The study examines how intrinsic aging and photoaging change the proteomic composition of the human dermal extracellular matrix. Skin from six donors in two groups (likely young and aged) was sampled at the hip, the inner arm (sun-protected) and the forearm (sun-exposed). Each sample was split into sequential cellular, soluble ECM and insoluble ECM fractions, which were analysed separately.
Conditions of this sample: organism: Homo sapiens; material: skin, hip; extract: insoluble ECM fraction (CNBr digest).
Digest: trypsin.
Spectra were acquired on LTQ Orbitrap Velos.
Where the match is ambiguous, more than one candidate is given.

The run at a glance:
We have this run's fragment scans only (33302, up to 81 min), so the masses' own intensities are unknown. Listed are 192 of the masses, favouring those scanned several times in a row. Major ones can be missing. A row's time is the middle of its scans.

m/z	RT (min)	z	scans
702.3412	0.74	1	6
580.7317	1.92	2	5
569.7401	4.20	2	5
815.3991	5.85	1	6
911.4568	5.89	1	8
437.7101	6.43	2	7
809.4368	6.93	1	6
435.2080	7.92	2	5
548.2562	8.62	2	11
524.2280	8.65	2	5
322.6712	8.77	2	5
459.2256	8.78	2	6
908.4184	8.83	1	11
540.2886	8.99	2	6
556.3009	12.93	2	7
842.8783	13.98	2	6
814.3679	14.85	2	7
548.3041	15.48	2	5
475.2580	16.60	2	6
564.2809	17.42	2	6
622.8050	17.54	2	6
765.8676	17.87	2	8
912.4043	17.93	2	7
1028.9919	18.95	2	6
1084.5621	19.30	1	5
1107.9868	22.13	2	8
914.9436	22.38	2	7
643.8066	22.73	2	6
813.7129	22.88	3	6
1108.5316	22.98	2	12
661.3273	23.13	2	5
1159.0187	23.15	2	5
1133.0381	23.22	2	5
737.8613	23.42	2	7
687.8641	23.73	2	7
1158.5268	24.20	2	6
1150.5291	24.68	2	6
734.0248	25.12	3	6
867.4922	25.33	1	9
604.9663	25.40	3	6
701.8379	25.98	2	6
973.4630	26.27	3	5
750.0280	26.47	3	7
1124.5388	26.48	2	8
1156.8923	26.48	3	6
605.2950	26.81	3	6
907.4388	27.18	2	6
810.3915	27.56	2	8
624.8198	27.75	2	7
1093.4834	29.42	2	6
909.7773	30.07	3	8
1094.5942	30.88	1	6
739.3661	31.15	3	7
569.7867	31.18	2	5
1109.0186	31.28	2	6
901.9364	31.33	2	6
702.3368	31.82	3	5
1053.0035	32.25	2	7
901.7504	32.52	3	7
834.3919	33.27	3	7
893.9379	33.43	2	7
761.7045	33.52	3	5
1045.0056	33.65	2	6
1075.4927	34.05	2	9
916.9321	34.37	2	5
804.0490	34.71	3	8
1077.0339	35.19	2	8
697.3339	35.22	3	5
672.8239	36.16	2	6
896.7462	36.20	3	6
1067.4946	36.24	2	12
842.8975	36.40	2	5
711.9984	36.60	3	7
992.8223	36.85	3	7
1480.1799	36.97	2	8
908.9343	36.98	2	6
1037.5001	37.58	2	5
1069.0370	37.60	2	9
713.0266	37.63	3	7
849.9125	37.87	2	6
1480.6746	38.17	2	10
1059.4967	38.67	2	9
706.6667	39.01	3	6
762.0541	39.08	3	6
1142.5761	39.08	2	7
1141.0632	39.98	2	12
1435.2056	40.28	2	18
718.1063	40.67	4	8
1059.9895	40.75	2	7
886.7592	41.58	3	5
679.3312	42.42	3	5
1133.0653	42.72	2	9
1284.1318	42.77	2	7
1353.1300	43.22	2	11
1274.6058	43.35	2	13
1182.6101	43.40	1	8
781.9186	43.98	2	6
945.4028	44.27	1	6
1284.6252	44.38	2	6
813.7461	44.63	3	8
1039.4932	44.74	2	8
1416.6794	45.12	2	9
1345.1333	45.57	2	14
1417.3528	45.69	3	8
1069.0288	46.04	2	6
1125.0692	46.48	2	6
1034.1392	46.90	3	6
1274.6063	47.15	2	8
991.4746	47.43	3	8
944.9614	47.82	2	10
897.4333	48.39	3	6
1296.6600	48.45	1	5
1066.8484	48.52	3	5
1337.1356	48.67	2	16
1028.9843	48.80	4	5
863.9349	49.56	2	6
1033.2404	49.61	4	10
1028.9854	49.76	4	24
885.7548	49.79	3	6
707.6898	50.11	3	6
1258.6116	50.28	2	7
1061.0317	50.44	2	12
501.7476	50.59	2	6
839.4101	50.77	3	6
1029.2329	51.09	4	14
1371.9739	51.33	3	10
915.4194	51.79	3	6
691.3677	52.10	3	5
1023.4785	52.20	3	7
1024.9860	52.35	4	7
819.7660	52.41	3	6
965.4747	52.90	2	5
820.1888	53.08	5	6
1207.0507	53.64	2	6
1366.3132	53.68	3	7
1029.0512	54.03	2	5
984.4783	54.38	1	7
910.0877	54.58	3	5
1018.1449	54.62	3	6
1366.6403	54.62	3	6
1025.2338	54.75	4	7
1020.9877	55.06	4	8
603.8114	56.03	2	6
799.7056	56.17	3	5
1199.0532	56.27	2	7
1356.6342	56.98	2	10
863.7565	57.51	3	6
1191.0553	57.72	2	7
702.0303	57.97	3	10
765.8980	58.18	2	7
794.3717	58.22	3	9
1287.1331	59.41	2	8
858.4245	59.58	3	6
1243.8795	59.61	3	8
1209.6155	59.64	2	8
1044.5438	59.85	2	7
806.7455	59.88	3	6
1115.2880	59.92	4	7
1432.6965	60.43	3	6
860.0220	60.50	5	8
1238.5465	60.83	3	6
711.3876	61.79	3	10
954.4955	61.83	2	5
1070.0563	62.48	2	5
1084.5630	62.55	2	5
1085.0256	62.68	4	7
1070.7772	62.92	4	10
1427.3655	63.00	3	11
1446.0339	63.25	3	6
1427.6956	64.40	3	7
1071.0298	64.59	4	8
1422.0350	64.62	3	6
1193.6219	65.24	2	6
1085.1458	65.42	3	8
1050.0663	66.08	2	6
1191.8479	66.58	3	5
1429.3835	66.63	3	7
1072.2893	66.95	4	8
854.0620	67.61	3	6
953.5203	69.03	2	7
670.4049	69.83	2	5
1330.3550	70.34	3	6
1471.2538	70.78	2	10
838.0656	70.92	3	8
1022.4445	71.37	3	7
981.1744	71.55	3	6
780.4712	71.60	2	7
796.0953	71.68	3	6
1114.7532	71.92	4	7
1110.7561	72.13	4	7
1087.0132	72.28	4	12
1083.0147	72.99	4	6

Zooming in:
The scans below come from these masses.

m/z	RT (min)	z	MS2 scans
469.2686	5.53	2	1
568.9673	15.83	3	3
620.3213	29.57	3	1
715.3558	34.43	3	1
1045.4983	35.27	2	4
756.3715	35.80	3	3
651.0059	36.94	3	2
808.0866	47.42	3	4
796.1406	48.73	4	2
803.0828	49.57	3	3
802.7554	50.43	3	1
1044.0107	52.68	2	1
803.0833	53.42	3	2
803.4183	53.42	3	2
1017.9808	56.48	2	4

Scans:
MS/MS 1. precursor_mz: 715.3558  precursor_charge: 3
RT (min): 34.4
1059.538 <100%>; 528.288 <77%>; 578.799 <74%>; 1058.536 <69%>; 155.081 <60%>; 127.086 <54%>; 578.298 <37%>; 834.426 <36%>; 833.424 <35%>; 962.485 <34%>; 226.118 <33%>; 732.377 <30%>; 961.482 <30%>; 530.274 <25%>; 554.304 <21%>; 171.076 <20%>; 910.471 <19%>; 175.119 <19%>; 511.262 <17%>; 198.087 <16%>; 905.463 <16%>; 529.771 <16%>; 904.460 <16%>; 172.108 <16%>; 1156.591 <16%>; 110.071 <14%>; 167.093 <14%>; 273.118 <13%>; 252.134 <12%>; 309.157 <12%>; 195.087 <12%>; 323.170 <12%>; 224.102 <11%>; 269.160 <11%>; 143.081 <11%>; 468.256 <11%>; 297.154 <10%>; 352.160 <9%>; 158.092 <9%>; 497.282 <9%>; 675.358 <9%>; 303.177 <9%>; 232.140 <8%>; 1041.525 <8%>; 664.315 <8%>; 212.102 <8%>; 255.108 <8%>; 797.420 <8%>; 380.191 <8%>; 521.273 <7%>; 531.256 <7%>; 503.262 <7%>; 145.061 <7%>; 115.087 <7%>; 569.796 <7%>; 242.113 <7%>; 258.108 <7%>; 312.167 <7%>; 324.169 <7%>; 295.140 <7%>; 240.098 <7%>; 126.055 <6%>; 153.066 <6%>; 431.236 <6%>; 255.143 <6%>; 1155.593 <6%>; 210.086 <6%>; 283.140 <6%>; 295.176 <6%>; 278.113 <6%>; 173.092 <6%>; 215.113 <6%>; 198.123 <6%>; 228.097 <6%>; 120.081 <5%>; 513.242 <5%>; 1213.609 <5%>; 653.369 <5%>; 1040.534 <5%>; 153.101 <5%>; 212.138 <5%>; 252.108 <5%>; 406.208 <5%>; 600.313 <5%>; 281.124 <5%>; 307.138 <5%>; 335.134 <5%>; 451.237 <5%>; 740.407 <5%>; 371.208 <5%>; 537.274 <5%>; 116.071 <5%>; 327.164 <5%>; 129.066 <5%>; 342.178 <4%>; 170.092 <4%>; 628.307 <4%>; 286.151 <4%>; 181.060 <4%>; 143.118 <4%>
Suggested sequence: GASGPAGPPGAQGPPGLQGMPGER as its M+1 isotope - uncertain, 45%
Annotated peaks:
175.119: y1
295.140: y5 2+
1041.525: y10
569.796: y11 2+
129.066: b2
273.118: b4
158.092: y1-NH3
286.151: y2-H2O
198.087: b3-H2O
255.108: b4-H2O
352.160: b5-H2O

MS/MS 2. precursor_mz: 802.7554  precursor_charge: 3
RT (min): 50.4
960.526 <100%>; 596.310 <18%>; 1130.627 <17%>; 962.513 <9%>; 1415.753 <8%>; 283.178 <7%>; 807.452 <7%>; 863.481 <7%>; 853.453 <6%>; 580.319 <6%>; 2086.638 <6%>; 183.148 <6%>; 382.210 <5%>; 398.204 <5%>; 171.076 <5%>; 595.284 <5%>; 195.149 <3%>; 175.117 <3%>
Suggested sequence: GPPGSAGAPGKDGLNGLPGPIGPP[Oxidation]GPR - outside chance, 30%
Annotated peaks:
175.117: y1
596.310: y6
863.481: y9
960.526: y10
1130.627: y12
595.284: b8
171.076: internal P[Oxidation]G
283.178: internal PGK
382.210: internal NGLP
398.204: internal PGKD

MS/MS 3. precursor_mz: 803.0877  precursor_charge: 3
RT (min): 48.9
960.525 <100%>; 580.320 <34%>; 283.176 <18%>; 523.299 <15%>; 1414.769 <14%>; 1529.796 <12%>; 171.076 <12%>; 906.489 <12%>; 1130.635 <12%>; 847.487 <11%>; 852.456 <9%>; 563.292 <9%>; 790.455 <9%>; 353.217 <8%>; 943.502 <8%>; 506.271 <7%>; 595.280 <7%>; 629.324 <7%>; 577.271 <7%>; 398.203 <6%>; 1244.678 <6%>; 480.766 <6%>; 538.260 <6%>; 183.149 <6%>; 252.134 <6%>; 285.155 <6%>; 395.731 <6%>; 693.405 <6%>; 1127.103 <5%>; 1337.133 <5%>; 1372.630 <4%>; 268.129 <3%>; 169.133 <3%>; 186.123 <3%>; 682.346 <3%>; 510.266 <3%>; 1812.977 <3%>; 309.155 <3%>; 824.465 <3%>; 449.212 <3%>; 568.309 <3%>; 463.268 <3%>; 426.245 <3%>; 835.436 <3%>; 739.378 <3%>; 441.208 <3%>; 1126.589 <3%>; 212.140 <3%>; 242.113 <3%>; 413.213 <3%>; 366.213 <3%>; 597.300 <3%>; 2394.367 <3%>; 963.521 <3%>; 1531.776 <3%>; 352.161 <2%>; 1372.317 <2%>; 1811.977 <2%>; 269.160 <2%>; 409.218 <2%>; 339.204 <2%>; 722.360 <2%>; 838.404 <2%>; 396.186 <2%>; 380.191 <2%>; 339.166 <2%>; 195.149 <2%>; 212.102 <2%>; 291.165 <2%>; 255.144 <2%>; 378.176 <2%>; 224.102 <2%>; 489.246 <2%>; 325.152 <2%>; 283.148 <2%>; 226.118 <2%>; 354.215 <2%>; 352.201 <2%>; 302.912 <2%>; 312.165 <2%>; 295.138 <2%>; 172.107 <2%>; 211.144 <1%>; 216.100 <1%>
Suggested sequence: GPPGSAGSPGKDGINGIPGPIGPPGPR as its M+1 isotope - probable, 85%
Annotated peaks:
426.245: y4
523.299: y5
580.320: y6
693.405: y7
790.455: y8
395.731: y8 2+
1126.589: y25 2+
252.134: b3
309.155: b4
396.186: b5
255.144: y2-NH3
312.165: y3-NH3
409.218: y4-NH3
506.271: y5-NH3
563.292: y6-NH3
378.176: b5-H2O
449.212: b6-H2O
216.100: internal GSA
224.102: internal PGS-H2O
242.113: internal PGS
283.176: internal PGK
285.155: internal GIN
339.166: internal PPGS
398.203: internal PGKD
568.309: internal PGKDGI

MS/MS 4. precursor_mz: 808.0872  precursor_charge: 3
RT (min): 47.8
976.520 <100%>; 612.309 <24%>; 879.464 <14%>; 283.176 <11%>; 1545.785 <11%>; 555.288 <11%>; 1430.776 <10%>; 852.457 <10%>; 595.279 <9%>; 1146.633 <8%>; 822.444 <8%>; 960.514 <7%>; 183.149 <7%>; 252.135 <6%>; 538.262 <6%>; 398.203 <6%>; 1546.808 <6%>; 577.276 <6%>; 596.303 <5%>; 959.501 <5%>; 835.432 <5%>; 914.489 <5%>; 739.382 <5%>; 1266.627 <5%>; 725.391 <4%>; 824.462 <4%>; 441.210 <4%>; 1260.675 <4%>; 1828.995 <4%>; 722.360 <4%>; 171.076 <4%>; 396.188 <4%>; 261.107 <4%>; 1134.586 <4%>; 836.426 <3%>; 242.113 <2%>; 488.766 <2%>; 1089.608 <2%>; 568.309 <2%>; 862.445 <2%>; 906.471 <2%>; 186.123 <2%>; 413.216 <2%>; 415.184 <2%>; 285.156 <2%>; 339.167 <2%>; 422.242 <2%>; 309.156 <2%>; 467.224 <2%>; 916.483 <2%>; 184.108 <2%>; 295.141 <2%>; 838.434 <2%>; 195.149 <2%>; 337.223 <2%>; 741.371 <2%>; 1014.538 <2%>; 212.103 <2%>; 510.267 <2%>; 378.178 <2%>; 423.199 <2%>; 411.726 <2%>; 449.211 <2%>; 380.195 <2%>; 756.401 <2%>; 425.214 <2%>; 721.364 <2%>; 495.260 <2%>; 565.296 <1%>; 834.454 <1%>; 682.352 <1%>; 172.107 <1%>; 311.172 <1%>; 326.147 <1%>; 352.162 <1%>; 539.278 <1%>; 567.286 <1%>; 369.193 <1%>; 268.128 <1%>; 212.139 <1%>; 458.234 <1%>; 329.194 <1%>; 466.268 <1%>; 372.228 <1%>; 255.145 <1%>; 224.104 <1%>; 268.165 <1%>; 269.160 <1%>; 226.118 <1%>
Suggested sequence: GPPGSAGAPGKDGLNGLPGPIGP[Oxidation]P[Oxidation]GPR - uncertain, 50% or GPPGSAGAPGKDGLNGLPGPIGPP[Oxidation]GP[Oxidation]R - outside chance, 25%
Annotated peaks (first sequence):
329.194: y3
555.288: y5
612.309: y6
725.391: y7
822.444: y8
411.726: y8 2+
879.464: y9
976.520: y10
488.766: y10 2+
1089.608: y11
1146.633: y12
1260.675: y13
1430.776: y15
1545.785: y16
914.489: y19 2+
1134.586: y25 2+
252.135: b3
309.156: b4
396.188: b5
467.224: b6
595.279: b8
255.145: y2-NH3
425.214: y4-NH3
538.262: y5-NH3
862.445: y9-NH3
959.501: y10-NH3
565.296: y12-NH3 2+
378.178: b5-H2O
449.211: b6-H2O
577.276: b8-H2O
567.286: a8
171.076: internal GP[Oxidation]
186.123: internal GK
224.104: internal PGS-H2O
226.118: internal GAP
242.113: internal PGS
268.128: internal P[Oxidation]GP
268.165: internal GLP
283.176: internal PGK
285.156: internal GLN
339.167: internal PPGS
398.203: internal PGKD
422.242: internal PGPIG
441.210: internal PGSAGA
568.309: internal PGKDGL

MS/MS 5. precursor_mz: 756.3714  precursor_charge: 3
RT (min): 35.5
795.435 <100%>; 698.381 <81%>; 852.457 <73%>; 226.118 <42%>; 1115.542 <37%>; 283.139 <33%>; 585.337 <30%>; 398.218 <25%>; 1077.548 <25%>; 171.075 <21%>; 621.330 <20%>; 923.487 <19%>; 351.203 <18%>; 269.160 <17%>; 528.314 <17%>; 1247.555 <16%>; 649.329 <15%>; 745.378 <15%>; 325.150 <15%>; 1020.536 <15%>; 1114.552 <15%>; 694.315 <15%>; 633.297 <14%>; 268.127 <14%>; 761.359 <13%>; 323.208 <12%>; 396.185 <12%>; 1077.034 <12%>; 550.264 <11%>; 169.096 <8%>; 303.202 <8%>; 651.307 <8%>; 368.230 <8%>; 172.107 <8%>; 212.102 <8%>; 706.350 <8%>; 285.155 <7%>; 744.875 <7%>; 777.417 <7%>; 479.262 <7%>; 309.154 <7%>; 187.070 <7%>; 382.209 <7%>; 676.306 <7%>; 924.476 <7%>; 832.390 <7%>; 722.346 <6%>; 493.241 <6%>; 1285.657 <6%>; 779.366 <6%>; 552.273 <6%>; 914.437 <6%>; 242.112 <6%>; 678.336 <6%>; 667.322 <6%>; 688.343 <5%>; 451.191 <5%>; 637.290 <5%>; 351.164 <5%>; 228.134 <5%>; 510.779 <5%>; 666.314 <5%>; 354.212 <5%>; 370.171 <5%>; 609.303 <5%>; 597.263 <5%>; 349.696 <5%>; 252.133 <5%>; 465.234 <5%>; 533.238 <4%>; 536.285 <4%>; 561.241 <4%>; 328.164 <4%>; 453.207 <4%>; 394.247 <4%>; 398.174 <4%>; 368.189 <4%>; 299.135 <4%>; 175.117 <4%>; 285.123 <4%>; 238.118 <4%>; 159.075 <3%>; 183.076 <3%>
Suggested sequence: GEGGPPGVAGPP[Oxidation]GGSGPAGPP[Oxidation]GPQGVK - favoured, 70% or GEGGPPGVAGP[Oxidation]PGGSGPAGPP[Oxidation]GPQGVK - outside chance, 15%
Annotated peaks (first sequence):
303.202: y3
528.314: y5
585.337: y6
698.381: y7
349.696: y7 2+
795.435: y8
398.218: y8 2+
852.457: y9
923.487: y10
1020.536: y11
510.779: y11 2+
1077.548: y12
744.875: y17 2+
187.070: b2
398.174: b5
651.307: b8
722.346: b9
779.366: b10
1247.555: b16
633.297: b8-H2O
761.359: b10-H2O
159.075: a2
370.171: a5
169.096: internal PA
171.075: internal P[Oxidation]G
212.102: internal GGP
226.118: internal PQ
228.134: internal GVA
242.112: internal SGP
252.133: internal GPP
268.127: internal GPP[Oxidation]
283.139: internal GPQ
285.155: internal QGV
299.135: internal GSGP
309.154: internal GGPP
325.150: internal GPP[Oxidation]G
351.203: internal PPGV
382.209: internal PQGV
396.185: internal P[Oxidation]GPQ
453.207: internal P[Oxidation]GPQG
479.262: internal PPGVAG
493.241: internal PP[Oxidation]GPQ
550.264: internal PP[Oxidation]GPQG
552.273: internal P[Oxidation]GPQGV

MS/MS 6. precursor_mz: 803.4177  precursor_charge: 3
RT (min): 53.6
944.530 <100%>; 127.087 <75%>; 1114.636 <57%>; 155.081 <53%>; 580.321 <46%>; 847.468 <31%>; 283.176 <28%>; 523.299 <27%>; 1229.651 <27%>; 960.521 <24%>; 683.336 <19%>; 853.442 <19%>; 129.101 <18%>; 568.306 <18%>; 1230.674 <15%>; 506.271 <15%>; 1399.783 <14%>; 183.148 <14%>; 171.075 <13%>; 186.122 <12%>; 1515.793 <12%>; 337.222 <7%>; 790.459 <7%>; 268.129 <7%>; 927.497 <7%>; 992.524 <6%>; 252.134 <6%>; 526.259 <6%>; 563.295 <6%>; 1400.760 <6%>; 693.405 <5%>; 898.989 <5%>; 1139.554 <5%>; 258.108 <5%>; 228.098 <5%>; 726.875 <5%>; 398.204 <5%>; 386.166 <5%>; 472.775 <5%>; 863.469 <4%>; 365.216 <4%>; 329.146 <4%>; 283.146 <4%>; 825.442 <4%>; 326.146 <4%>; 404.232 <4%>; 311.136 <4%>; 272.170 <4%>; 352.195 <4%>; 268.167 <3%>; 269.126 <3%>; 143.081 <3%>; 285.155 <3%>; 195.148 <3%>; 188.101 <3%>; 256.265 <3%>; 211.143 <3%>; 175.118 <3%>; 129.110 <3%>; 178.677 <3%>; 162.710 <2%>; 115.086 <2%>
Suggested sequence: GPPGSAGSPGKDGIN[Deamidated]GIPGPIGPPGPR as its M+1 isotope - probable, 90%
Annotated peaks:
175.118: y1
272.170: y2
523.299: y5
580.321: y6
693.405: y7
790.459: y8
847.468: y9
944.530: y10
472.775: y10 2+
1114.636: y12
1229.651: y13
1399.783: y15
898.989: y19 2+
155.081: b2
252.134: b3
506.271: y5-NH3
563.295: y6-NH3
927.497: y10-NH3
127.087: a2
183.148: internal IP-CO
186.122: internal GK
211.143: internal IP
268.167: internal GIP
283.176: internal PGK
365.216: internal IPGP
398.204: internal PGKD
568.306: internal PGKDGI

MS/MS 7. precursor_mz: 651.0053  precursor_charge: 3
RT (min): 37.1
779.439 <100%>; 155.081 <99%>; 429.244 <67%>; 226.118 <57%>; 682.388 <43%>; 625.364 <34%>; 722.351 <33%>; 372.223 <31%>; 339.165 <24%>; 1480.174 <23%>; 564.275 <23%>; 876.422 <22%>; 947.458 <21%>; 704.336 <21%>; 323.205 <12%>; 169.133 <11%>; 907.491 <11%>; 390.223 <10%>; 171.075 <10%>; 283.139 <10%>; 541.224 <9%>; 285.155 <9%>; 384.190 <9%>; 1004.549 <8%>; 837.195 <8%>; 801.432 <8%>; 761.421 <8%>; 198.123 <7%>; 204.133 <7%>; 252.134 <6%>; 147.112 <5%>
Suggested sequence: TGPSGPPGAPGAPGAPGPVGPAGK - probable, 90%
Annotated peaks:
147.112: y1
204.133: y2
372.223: y4
429.244: y5
625.364: y7
682.388: y8
779.439: y9
390.223: y9 2+
907.491: y11
1004.549: y12
722.351: b9
876.422: b11
947.458: b12
704.336: b9-H2O
155.081: internal GP
226.118: internal PGA
252.134: internal GPP
283.139: internal GAPG
339.165: internal PSGP

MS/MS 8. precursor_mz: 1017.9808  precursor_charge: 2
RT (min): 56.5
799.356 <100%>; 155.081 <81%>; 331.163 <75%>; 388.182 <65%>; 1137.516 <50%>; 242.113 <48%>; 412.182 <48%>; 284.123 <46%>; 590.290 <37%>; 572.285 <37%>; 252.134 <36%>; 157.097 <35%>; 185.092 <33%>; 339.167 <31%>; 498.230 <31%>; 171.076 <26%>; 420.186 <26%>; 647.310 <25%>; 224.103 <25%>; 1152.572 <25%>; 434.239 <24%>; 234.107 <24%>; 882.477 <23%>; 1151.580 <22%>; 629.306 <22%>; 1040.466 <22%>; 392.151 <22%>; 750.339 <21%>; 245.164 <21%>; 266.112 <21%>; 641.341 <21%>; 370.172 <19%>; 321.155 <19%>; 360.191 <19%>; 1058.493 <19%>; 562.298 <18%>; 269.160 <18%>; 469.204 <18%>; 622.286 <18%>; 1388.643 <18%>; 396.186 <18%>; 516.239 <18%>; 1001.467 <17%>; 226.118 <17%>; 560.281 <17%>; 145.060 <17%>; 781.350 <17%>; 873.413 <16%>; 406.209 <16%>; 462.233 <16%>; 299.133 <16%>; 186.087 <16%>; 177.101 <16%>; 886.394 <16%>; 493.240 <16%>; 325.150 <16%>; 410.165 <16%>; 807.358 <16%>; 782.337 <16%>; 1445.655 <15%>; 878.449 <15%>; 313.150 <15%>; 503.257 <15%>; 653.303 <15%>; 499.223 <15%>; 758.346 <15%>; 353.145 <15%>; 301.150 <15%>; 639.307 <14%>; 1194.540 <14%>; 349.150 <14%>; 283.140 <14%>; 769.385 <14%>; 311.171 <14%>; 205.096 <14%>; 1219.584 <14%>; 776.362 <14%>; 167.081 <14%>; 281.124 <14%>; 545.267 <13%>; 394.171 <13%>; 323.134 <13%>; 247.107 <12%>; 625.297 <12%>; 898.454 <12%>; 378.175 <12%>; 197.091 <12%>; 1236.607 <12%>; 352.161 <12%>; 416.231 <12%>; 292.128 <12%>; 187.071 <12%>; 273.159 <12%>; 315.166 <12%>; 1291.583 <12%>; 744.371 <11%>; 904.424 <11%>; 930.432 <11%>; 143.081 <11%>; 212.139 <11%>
Suggested sequence: GFSGLQGPPGPPGSPGEQGPSGA - secure, 99%
Annotated peaks:
234.107: y3
331.163: y4
388.182: y5
516.239: y6
799.356: y9
886.394: y10
1040.466: y12
1137.516: y13
1194.540: y14
1291.583: y15
1388.643: y16
1445.655: y17
205.096: b2
292.128: b3
349.150: b4
462.233: b5
590.290: b6
647.310: b7
744.371: b8
898.454: b10
1236.607: b14
313.150: y4-H2O
370.172: y5-H2O
498.230: y6-H2O
499.223: y6-NH3
781.350: y9-H2O
782.337: y9-NH3
572.285: b6-H2O
629.306: b7-H2O
1219.584: b14-NH3
177.101: a2
321.155: a4
434.239: a5
562.298: a6
224.103: internal PGS-H2O
242.113: internal PGS
252.134: internal GPP
266.112: internal PGE-H2O
283.140: internal QGP
284.123: internal PGE
299.133: internal GSPG
339.167: internal PPGS
396.186: internal PGSPG
406.209: internal PGPPG
412.182: internal PGEQ
469.204: internal PGEQG
493.240: internal PGPPGS
503.257: internal PPGPPG

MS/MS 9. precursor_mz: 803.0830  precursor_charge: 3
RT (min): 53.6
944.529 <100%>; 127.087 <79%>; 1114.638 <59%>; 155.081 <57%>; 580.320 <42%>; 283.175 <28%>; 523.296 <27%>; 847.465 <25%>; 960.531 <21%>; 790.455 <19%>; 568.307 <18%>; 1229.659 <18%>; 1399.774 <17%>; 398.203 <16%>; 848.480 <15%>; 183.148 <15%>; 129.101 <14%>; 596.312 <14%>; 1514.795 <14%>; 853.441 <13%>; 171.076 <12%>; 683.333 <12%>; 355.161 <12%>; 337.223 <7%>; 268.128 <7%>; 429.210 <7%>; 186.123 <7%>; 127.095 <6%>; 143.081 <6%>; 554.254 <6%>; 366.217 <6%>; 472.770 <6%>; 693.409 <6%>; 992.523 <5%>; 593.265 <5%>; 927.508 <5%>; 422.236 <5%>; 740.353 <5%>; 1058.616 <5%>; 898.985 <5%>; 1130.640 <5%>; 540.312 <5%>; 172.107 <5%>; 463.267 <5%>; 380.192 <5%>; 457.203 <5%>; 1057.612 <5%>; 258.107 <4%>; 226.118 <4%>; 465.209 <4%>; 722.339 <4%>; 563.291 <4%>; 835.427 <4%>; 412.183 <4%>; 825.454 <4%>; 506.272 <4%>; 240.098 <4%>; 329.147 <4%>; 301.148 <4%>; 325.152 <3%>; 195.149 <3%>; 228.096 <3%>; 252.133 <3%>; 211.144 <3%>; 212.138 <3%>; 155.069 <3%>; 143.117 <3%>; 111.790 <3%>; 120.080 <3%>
Suggested sequence: GPPGSAGSPGKDGIN[Deamidated]GIPGPIGPPGPR - secure, 98%
Annotated peaks:
523.296: y5
580.320: y6
693.409: y7
790.455: y8
944.529: y10
472.770: y10 2+
1057.612: y11
1114.638: y12
1229.659: y13
1399.774: y15
1514.795: y16
898.985: y19 2+
155.081: b2
252.133: b3
506.272: y5-NH3
563.291: y6-NH3
927.508: y10-NH3
593.265: b8-H2O
127.087: a2
183.148: internal IP-CO
186.123: internal GK
211.144: internal IP
283.175: internal PGK
301.148: internal GKD
398.203: internal PGKD
422.236: internal PGPIG
457.203: internal PGSAGS
568.307: internal PGKDGI
1058.616: y11 iso1

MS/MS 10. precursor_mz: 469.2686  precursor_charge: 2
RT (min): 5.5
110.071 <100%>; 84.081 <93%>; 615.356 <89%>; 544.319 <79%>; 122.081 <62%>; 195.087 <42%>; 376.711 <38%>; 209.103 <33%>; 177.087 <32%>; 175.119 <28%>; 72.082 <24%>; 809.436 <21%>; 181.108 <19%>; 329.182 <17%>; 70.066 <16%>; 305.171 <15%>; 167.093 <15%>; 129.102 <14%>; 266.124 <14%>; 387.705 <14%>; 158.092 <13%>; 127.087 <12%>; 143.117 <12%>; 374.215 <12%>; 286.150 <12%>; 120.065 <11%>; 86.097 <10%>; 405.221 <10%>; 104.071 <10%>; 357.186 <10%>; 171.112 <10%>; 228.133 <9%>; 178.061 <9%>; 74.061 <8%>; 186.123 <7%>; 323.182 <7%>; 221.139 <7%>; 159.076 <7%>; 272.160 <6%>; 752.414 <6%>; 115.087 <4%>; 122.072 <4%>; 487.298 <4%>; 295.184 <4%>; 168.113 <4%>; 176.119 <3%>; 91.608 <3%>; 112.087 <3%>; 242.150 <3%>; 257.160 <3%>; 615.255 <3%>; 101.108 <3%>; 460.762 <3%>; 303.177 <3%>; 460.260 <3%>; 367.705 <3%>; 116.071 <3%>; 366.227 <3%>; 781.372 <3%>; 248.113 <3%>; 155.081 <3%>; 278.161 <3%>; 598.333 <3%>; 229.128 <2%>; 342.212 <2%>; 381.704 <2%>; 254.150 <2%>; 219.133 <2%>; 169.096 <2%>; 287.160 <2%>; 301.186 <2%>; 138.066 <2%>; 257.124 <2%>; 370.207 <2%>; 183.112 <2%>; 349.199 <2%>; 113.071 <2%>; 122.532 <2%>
Suggested sequence: KGHAGLAGAR - secure, 99%
Annotated peaks:
175.119: y1
303.177: y3
374.215: y4
487.298: y5
544.319: y6
615.356: y7
752.414: y8
376.711: y8 2+
809.436: y9
405.221: y9 2+
186.123: b2
323.182: b3
158.092: y1-NH3
229.128: y2-NH3
286.150: y3-NH3
357.186: y4-NH3
598.333: y7-NH3
168.113: b2-H2O
169.096: b2-NH3
305.171: b3-H2O
101.108: a1
295.184: a3
460.260: p-H2O 2+
143.117: internal GL-CO
167.093: internal GH-CO
171.112: internal GL
181.108: internal HA-CO
195.087: internal GH
209.103: internal HA
242.150: internal AGL
266.124: internal GHA
84.081: imm K-NH3
86.097: imm L/I
110.071: imm H
112.087: imm R-NH3
460.762: p-H2O 2+ iso1

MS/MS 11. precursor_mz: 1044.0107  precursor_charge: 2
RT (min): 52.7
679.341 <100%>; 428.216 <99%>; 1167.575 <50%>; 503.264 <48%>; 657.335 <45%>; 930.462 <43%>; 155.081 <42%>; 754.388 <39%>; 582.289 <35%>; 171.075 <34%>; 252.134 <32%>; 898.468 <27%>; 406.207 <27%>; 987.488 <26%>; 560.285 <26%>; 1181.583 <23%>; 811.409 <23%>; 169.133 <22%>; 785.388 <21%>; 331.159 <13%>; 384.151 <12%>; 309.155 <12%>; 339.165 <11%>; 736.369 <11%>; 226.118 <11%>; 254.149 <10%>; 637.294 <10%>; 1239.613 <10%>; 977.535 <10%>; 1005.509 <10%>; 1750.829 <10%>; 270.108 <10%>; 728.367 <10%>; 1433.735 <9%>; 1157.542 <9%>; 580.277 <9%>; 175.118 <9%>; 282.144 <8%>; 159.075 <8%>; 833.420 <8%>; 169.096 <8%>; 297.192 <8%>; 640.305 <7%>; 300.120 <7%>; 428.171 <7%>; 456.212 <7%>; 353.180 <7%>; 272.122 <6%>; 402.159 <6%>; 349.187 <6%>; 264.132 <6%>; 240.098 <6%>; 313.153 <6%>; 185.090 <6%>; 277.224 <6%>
Suggested sequence: TGDAGPVGPPGPPGPPGPPGPPSAG - probable, 90%
Annotated peaks:
331.159: y4
428.216: y5
582.289: y7
679.341: y8
736.369: y9
833.420: y10
930.462: y11
987.488: y12
1181.583: y14
159.075: b2
402.159: b5
1157.542: b14
313.153: y4-H2O
384.151: b5-H2O
580.277: b7-H2O
637.294: b8-H2O
226.118: internal AGP
252.134: internal GPP
254.149: internal GPV
264.132: internal PPS-H2O
282.144: internal PPS
309.155: internal GPPG
339.165: internal GPPS
349.187: internal PPGP
353.180: internal PPSA
406.207: internal PGPPG

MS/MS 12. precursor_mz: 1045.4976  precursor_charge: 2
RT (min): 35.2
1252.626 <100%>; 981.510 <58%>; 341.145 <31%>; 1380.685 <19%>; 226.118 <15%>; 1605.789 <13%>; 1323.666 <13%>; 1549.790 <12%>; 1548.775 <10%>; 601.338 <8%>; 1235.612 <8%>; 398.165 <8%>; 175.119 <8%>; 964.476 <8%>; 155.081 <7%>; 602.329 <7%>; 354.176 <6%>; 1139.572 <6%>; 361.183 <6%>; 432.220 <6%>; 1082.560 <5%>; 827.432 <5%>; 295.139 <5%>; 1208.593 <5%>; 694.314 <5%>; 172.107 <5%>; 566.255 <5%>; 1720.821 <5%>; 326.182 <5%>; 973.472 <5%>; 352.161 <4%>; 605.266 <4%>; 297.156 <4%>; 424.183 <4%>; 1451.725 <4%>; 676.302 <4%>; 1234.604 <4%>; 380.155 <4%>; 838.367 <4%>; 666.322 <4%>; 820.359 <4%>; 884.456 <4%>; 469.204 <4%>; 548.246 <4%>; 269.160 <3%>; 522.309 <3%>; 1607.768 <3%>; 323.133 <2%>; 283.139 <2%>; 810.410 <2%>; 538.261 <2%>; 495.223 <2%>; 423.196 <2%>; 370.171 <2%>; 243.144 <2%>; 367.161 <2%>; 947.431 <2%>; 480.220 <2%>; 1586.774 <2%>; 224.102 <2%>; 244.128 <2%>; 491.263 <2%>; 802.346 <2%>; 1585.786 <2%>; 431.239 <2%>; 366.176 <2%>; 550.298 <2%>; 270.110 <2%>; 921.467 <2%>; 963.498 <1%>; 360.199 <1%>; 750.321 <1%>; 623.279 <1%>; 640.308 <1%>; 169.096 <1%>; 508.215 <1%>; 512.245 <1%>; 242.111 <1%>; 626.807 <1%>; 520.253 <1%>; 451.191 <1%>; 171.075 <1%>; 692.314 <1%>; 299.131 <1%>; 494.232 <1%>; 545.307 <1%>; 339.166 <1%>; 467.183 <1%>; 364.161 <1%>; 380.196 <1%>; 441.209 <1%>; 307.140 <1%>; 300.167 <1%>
Suggested sequence: GSPGADGPAGAPGTPGPQGISGQ[Deamidated]R - favoured, 65% or GSPGADGPAGAPGTPGPQ[Deamidated]GISGQR - outside chance, 30%
Annotated peaks (first sequence):
175.119: y1
361.183: y3
1252.626: y13
1323.666: y14
1380.685: y15
1451.725: y16
1548.775: y17
1605.789: y18
1720.821: y19
973.472: y22 2+
242.111: b3
299.131: b4
370.171: b5
838.367: b11
1234.604: y13-H2O
224.102: b3-H2O
352.161: b5-H2O
467.183: b6-H2O
820.359: b11-H2O
155.081: internal PG
169.096: internal PA
226.118: internal PQ
270.110: internal DGP
283.139: internal GPQ
297.156: internal PAGA
341.145: internal PGAD
398.165: internal PGADG
495.223: internal PGADGP
550.298: internal PGPQGI
1549.790: y17 iso1

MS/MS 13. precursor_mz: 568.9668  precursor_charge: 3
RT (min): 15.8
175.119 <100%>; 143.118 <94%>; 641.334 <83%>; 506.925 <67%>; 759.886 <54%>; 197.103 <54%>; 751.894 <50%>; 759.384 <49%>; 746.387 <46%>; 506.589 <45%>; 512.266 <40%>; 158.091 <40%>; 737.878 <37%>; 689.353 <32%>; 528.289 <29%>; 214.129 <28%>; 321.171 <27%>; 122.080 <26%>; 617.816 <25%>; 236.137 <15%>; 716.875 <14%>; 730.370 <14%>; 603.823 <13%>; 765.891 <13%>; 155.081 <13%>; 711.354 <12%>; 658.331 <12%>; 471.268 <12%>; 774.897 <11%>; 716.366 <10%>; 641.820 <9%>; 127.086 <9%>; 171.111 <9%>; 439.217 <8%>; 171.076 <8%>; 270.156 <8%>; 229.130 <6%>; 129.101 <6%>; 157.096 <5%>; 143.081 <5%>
Suggested sequence: GLPGERGRP[Oxidation]GAP[Oxidation]GPAGAR - outside chance, 15% or GLP[Oxidation]GERGRPGAP[Oxidation]GPAGAR - outside chance, 15%
Annotated peaks (first sequence):
175.119: y1
471.268: y5
236.137: y5 2+
528.289: y6
641.334: y7
321.171: y7 2+
512.266: y16 3+
171.111: b2
617.816: b13 2+
730.370: b16 2+
765.891: b17 2+
158.091: y1-NH3
229.130: y2-NH3
759.384: y16-NH3 2+
143.118: a2
127.086: internal PG-CO
143.081: internal P[Oxidation]G-CO
155.081: internal PG
171.076: internal P[Oxidation]G
214.129: internal RG
270.156: internal RP[Oxidation]
759.886: y16-NH3 2+ iso1

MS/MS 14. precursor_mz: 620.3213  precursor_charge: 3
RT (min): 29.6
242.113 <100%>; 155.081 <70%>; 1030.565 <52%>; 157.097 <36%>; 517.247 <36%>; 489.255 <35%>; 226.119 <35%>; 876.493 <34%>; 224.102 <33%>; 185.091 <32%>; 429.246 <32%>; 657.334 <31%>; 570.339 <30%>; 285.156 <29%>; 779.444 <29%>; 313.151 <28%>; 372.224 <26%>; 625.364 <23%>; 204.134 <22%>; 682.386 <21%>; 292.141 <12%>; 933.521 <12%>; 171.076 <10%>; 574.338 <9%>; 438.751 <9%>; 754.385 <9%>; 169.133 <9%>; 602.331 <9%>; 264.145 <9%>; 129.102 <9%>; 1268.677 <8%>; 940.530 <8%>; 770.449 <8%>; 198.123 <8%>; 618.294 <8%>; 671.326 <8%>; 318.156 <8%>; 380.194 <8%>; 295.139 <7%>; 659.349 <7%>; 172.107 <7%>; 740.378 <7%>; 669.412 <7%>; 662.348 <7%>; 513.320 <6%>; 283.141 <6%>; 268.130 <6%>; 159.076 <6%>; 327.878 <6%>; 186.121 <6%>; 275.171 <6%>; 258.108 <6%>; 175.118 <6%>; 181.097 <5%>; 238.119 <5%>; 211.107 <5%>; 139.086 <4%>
Suggested sequence: SPGAPGAPGHPGPPGPVGPAGK - secure, 99%
Annotated peaks:
204.134: y2
275.171: y3
372.224: y4
429.246: y5
625.364: y7
682.386: y8
779.444: y9
876.493: y10
438.751: y10 2+
933.521: y11
1030.565: y12
185.091: b2
242.113: b3
313.151: b4
129.102: y1-H2O
186.121: y2-H2O
224.102: b3-H2O
295.139: b4-H2O
157.097: a2
285.156: a4
155.081: internal PG
226.119: internal PGA
283.141: internal GAPG
292.141: internal PGH
380.194: internal PGAPG

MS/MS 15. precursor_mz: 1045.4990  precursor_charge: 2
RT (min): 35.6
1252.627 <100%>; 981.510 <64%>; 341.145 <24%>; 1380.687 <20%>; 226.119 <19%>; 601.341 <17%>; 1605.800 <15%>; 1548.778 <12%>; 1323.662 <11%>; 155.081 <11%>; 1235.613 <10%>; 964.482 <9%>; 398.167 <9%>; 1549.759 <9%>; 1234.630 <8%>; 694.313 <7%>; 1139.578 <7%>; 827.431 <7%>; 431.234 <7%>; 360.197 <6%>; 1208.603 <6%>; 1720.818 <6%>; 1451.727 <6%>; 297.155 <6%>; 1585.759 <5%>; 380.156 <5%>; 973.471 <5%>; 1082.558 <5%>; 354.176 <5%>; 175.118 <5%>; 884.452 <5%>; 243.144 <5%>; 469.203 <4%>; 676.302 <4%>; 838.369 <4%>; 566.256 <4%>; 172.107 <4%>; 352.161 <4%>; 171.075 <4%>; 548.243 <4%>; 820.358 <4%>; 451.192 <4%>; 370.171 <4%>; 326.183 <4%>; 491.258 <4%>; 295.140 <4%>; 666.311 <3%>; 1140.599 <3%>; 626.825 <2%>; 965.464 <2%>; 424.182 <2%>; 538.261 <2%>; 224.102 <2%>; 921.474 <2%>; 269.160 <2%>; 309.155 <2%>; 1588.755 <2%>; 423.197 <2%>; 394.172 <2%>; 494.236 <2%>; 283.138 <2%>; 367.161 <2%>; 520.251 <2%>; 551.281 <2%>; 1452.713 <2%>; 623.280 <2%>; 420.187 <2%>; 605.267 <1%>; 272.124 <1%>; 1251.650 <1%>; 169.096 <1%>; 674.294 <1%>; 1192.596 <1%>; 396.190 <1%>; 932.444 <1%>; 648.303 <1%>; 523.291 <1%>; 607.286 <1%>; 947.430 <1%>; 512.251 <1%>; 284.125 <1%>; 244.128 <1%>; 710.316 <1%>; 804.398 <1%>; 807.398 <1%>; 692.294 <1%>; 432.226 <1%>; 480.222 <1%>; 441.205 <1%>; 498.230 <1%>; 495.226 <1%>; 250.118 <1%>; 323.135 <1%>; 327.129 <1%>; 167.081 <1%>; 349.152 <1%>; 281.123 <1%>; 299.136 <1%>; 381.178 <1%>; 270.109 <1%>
Suggested sequence: GSPGADGPAGAPGTPGPQ[Deamidated]GISGQR - favoured, 70%
Annotated peaks:
175.118: y1
360.197: y3
1252.627: y13
626.825: y13 2+
1323.662: y14
1380.687: y15
1451.727: y16
1548.778: y17
1605.800: y18
1720.818: y19
973.471: y22 2+
299.136: b4
370.171: b5
710.316: b9
838.369: b11
1234.630: y13-H2O
1235.613: y13-NH3
1588.755: y18-NH3
964.482: y22-H2O 2+
224.102: b3-H2O
281.123: b4-H2O
352.161: b5-H2O
692.294: b9-H2O
820.358: b11-H2O
155.081: internal PG
169.096: internal PA
226.119: internal PGA
270.109: internal DGP
283.138: internal GPAG
284.125: internal GPQ[Deamidated]
297.155: internal PAGA
341.145: internal PGAD
381.178: internal PGPQ[Deamidated]
398.167: internal PGADG
551.281: internal PGPQ[Deamidated]GI

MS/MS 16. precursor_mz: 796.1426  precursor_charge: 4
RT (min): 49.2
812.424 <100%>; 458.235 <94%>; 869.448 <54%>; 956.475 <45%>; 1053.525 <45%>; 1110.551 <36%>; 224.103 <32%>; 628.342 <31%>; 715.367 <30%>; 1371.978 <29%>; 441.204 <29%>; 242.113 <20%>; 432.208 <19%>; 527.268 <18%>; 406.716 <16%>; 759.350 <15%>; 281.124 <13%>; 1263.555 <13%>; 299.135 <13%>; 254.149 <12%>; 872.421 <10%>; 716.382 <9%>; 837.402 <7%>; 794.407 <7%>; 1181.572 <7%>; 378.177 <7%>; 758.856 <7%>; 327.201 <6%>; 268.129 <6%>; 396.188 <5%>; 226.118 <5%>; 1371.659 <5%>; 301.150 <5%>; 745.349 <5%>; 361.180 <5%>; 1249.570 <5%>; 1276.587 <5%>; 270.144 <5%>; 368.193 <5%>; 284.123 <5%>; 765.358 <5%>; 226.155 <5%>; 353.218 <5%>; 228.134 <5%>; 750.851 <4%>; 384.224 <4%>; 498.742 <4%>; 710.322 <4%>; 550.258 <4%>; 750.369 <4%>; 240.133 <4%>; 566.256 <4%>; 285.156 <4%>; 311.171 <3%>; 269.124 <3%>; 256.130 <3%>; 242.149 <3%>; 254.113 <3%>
Suggested sequence: GPSGPP[Oxidation]GPDGNKGEPGVVGAVGTAGPSGPSGLPGER - outside chance, 35%
Annotated peaks:
361.180: y3
458.235: y4
628.342: y6
715.367: y7
812.424: y8
406.716: y8 2+
869.448: y9
956.475: y10
1053.525: y11
527.268: y11 2+
1110.551: y12
1181.572: y13
242.113: b3
299.135: b4
396.188: b5
566.256: b7
1263.555: b14
758.856: b17 2+
872.421: b20 2+
441.204: y4-NH3
794.407: y8-H2O
224.103: b3-H2O
281.124: b4-H2O
378.177: b5-H2O
368.193: a5
226.118: internal AGP
228.134: internal VGA
254.149: internal PGV
268.129: internal GPP[Oxidation]
284.123: internal GEP
285.156: internal GAVG
327.201: internal VVGA
353.218: internal PGVV

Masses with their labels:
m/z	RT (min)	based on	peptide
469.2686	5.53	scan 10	KGHAGLAGAR
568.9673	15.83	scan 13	GLPGERGRP[Oxidation]GAP[Oxidation]GPAGAR (only a guess)
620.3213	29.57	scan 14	SPGAPGAPGHPGPPGPVGPAGK
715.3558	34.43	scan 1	GASGPAGPPGAQGPPGLQGMPGER as its M+1 isotope (only a guess)
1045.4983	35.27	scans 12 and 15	GSPGADGPAGAPGTPGPQ[Deamidated]GISGQR (uncertain)
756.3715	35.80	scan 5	GEGGPPGVAGPP[Oxidation]GGSGPAGPP[Oxidation]GPQGVK (site uncertain)
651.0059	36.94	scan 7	TGPSGPPGAPGAPGAPGPVGPAGK
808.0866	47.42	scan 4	GPPGSAGAPGKDGLNGLPGPIGP[Oxidation]P[Oxidation]GPR (uncertain)
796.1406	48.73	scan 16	GPSGPP[Oxidation]GPDGNKGEPGVVGAVGTAGPSGPSGLPGER (only a guess)
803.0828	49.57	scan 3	GPPGSAGSPGKDGINGIPGPIGPPGPR as its M+1 isotope
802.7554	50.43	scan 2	GPPGSAGAPGKDGLNGLPGPIGPP[Oxidation]GPR (only a guess)
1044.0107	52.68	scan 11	TGDAGPVGPPGPPGPPGPPGPPSAG
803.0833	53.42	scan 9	GPPGSAGSPGKDGIN[Deamidated]GIPGPIGPPGPR
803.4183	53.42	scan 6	GPPGSAGSPGKDGIN[Deamidated]GIPGPIGPPGPR as its M+1 isotope
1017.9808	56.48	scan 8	GFSGLQGPPGPPGSPGEQGPSGA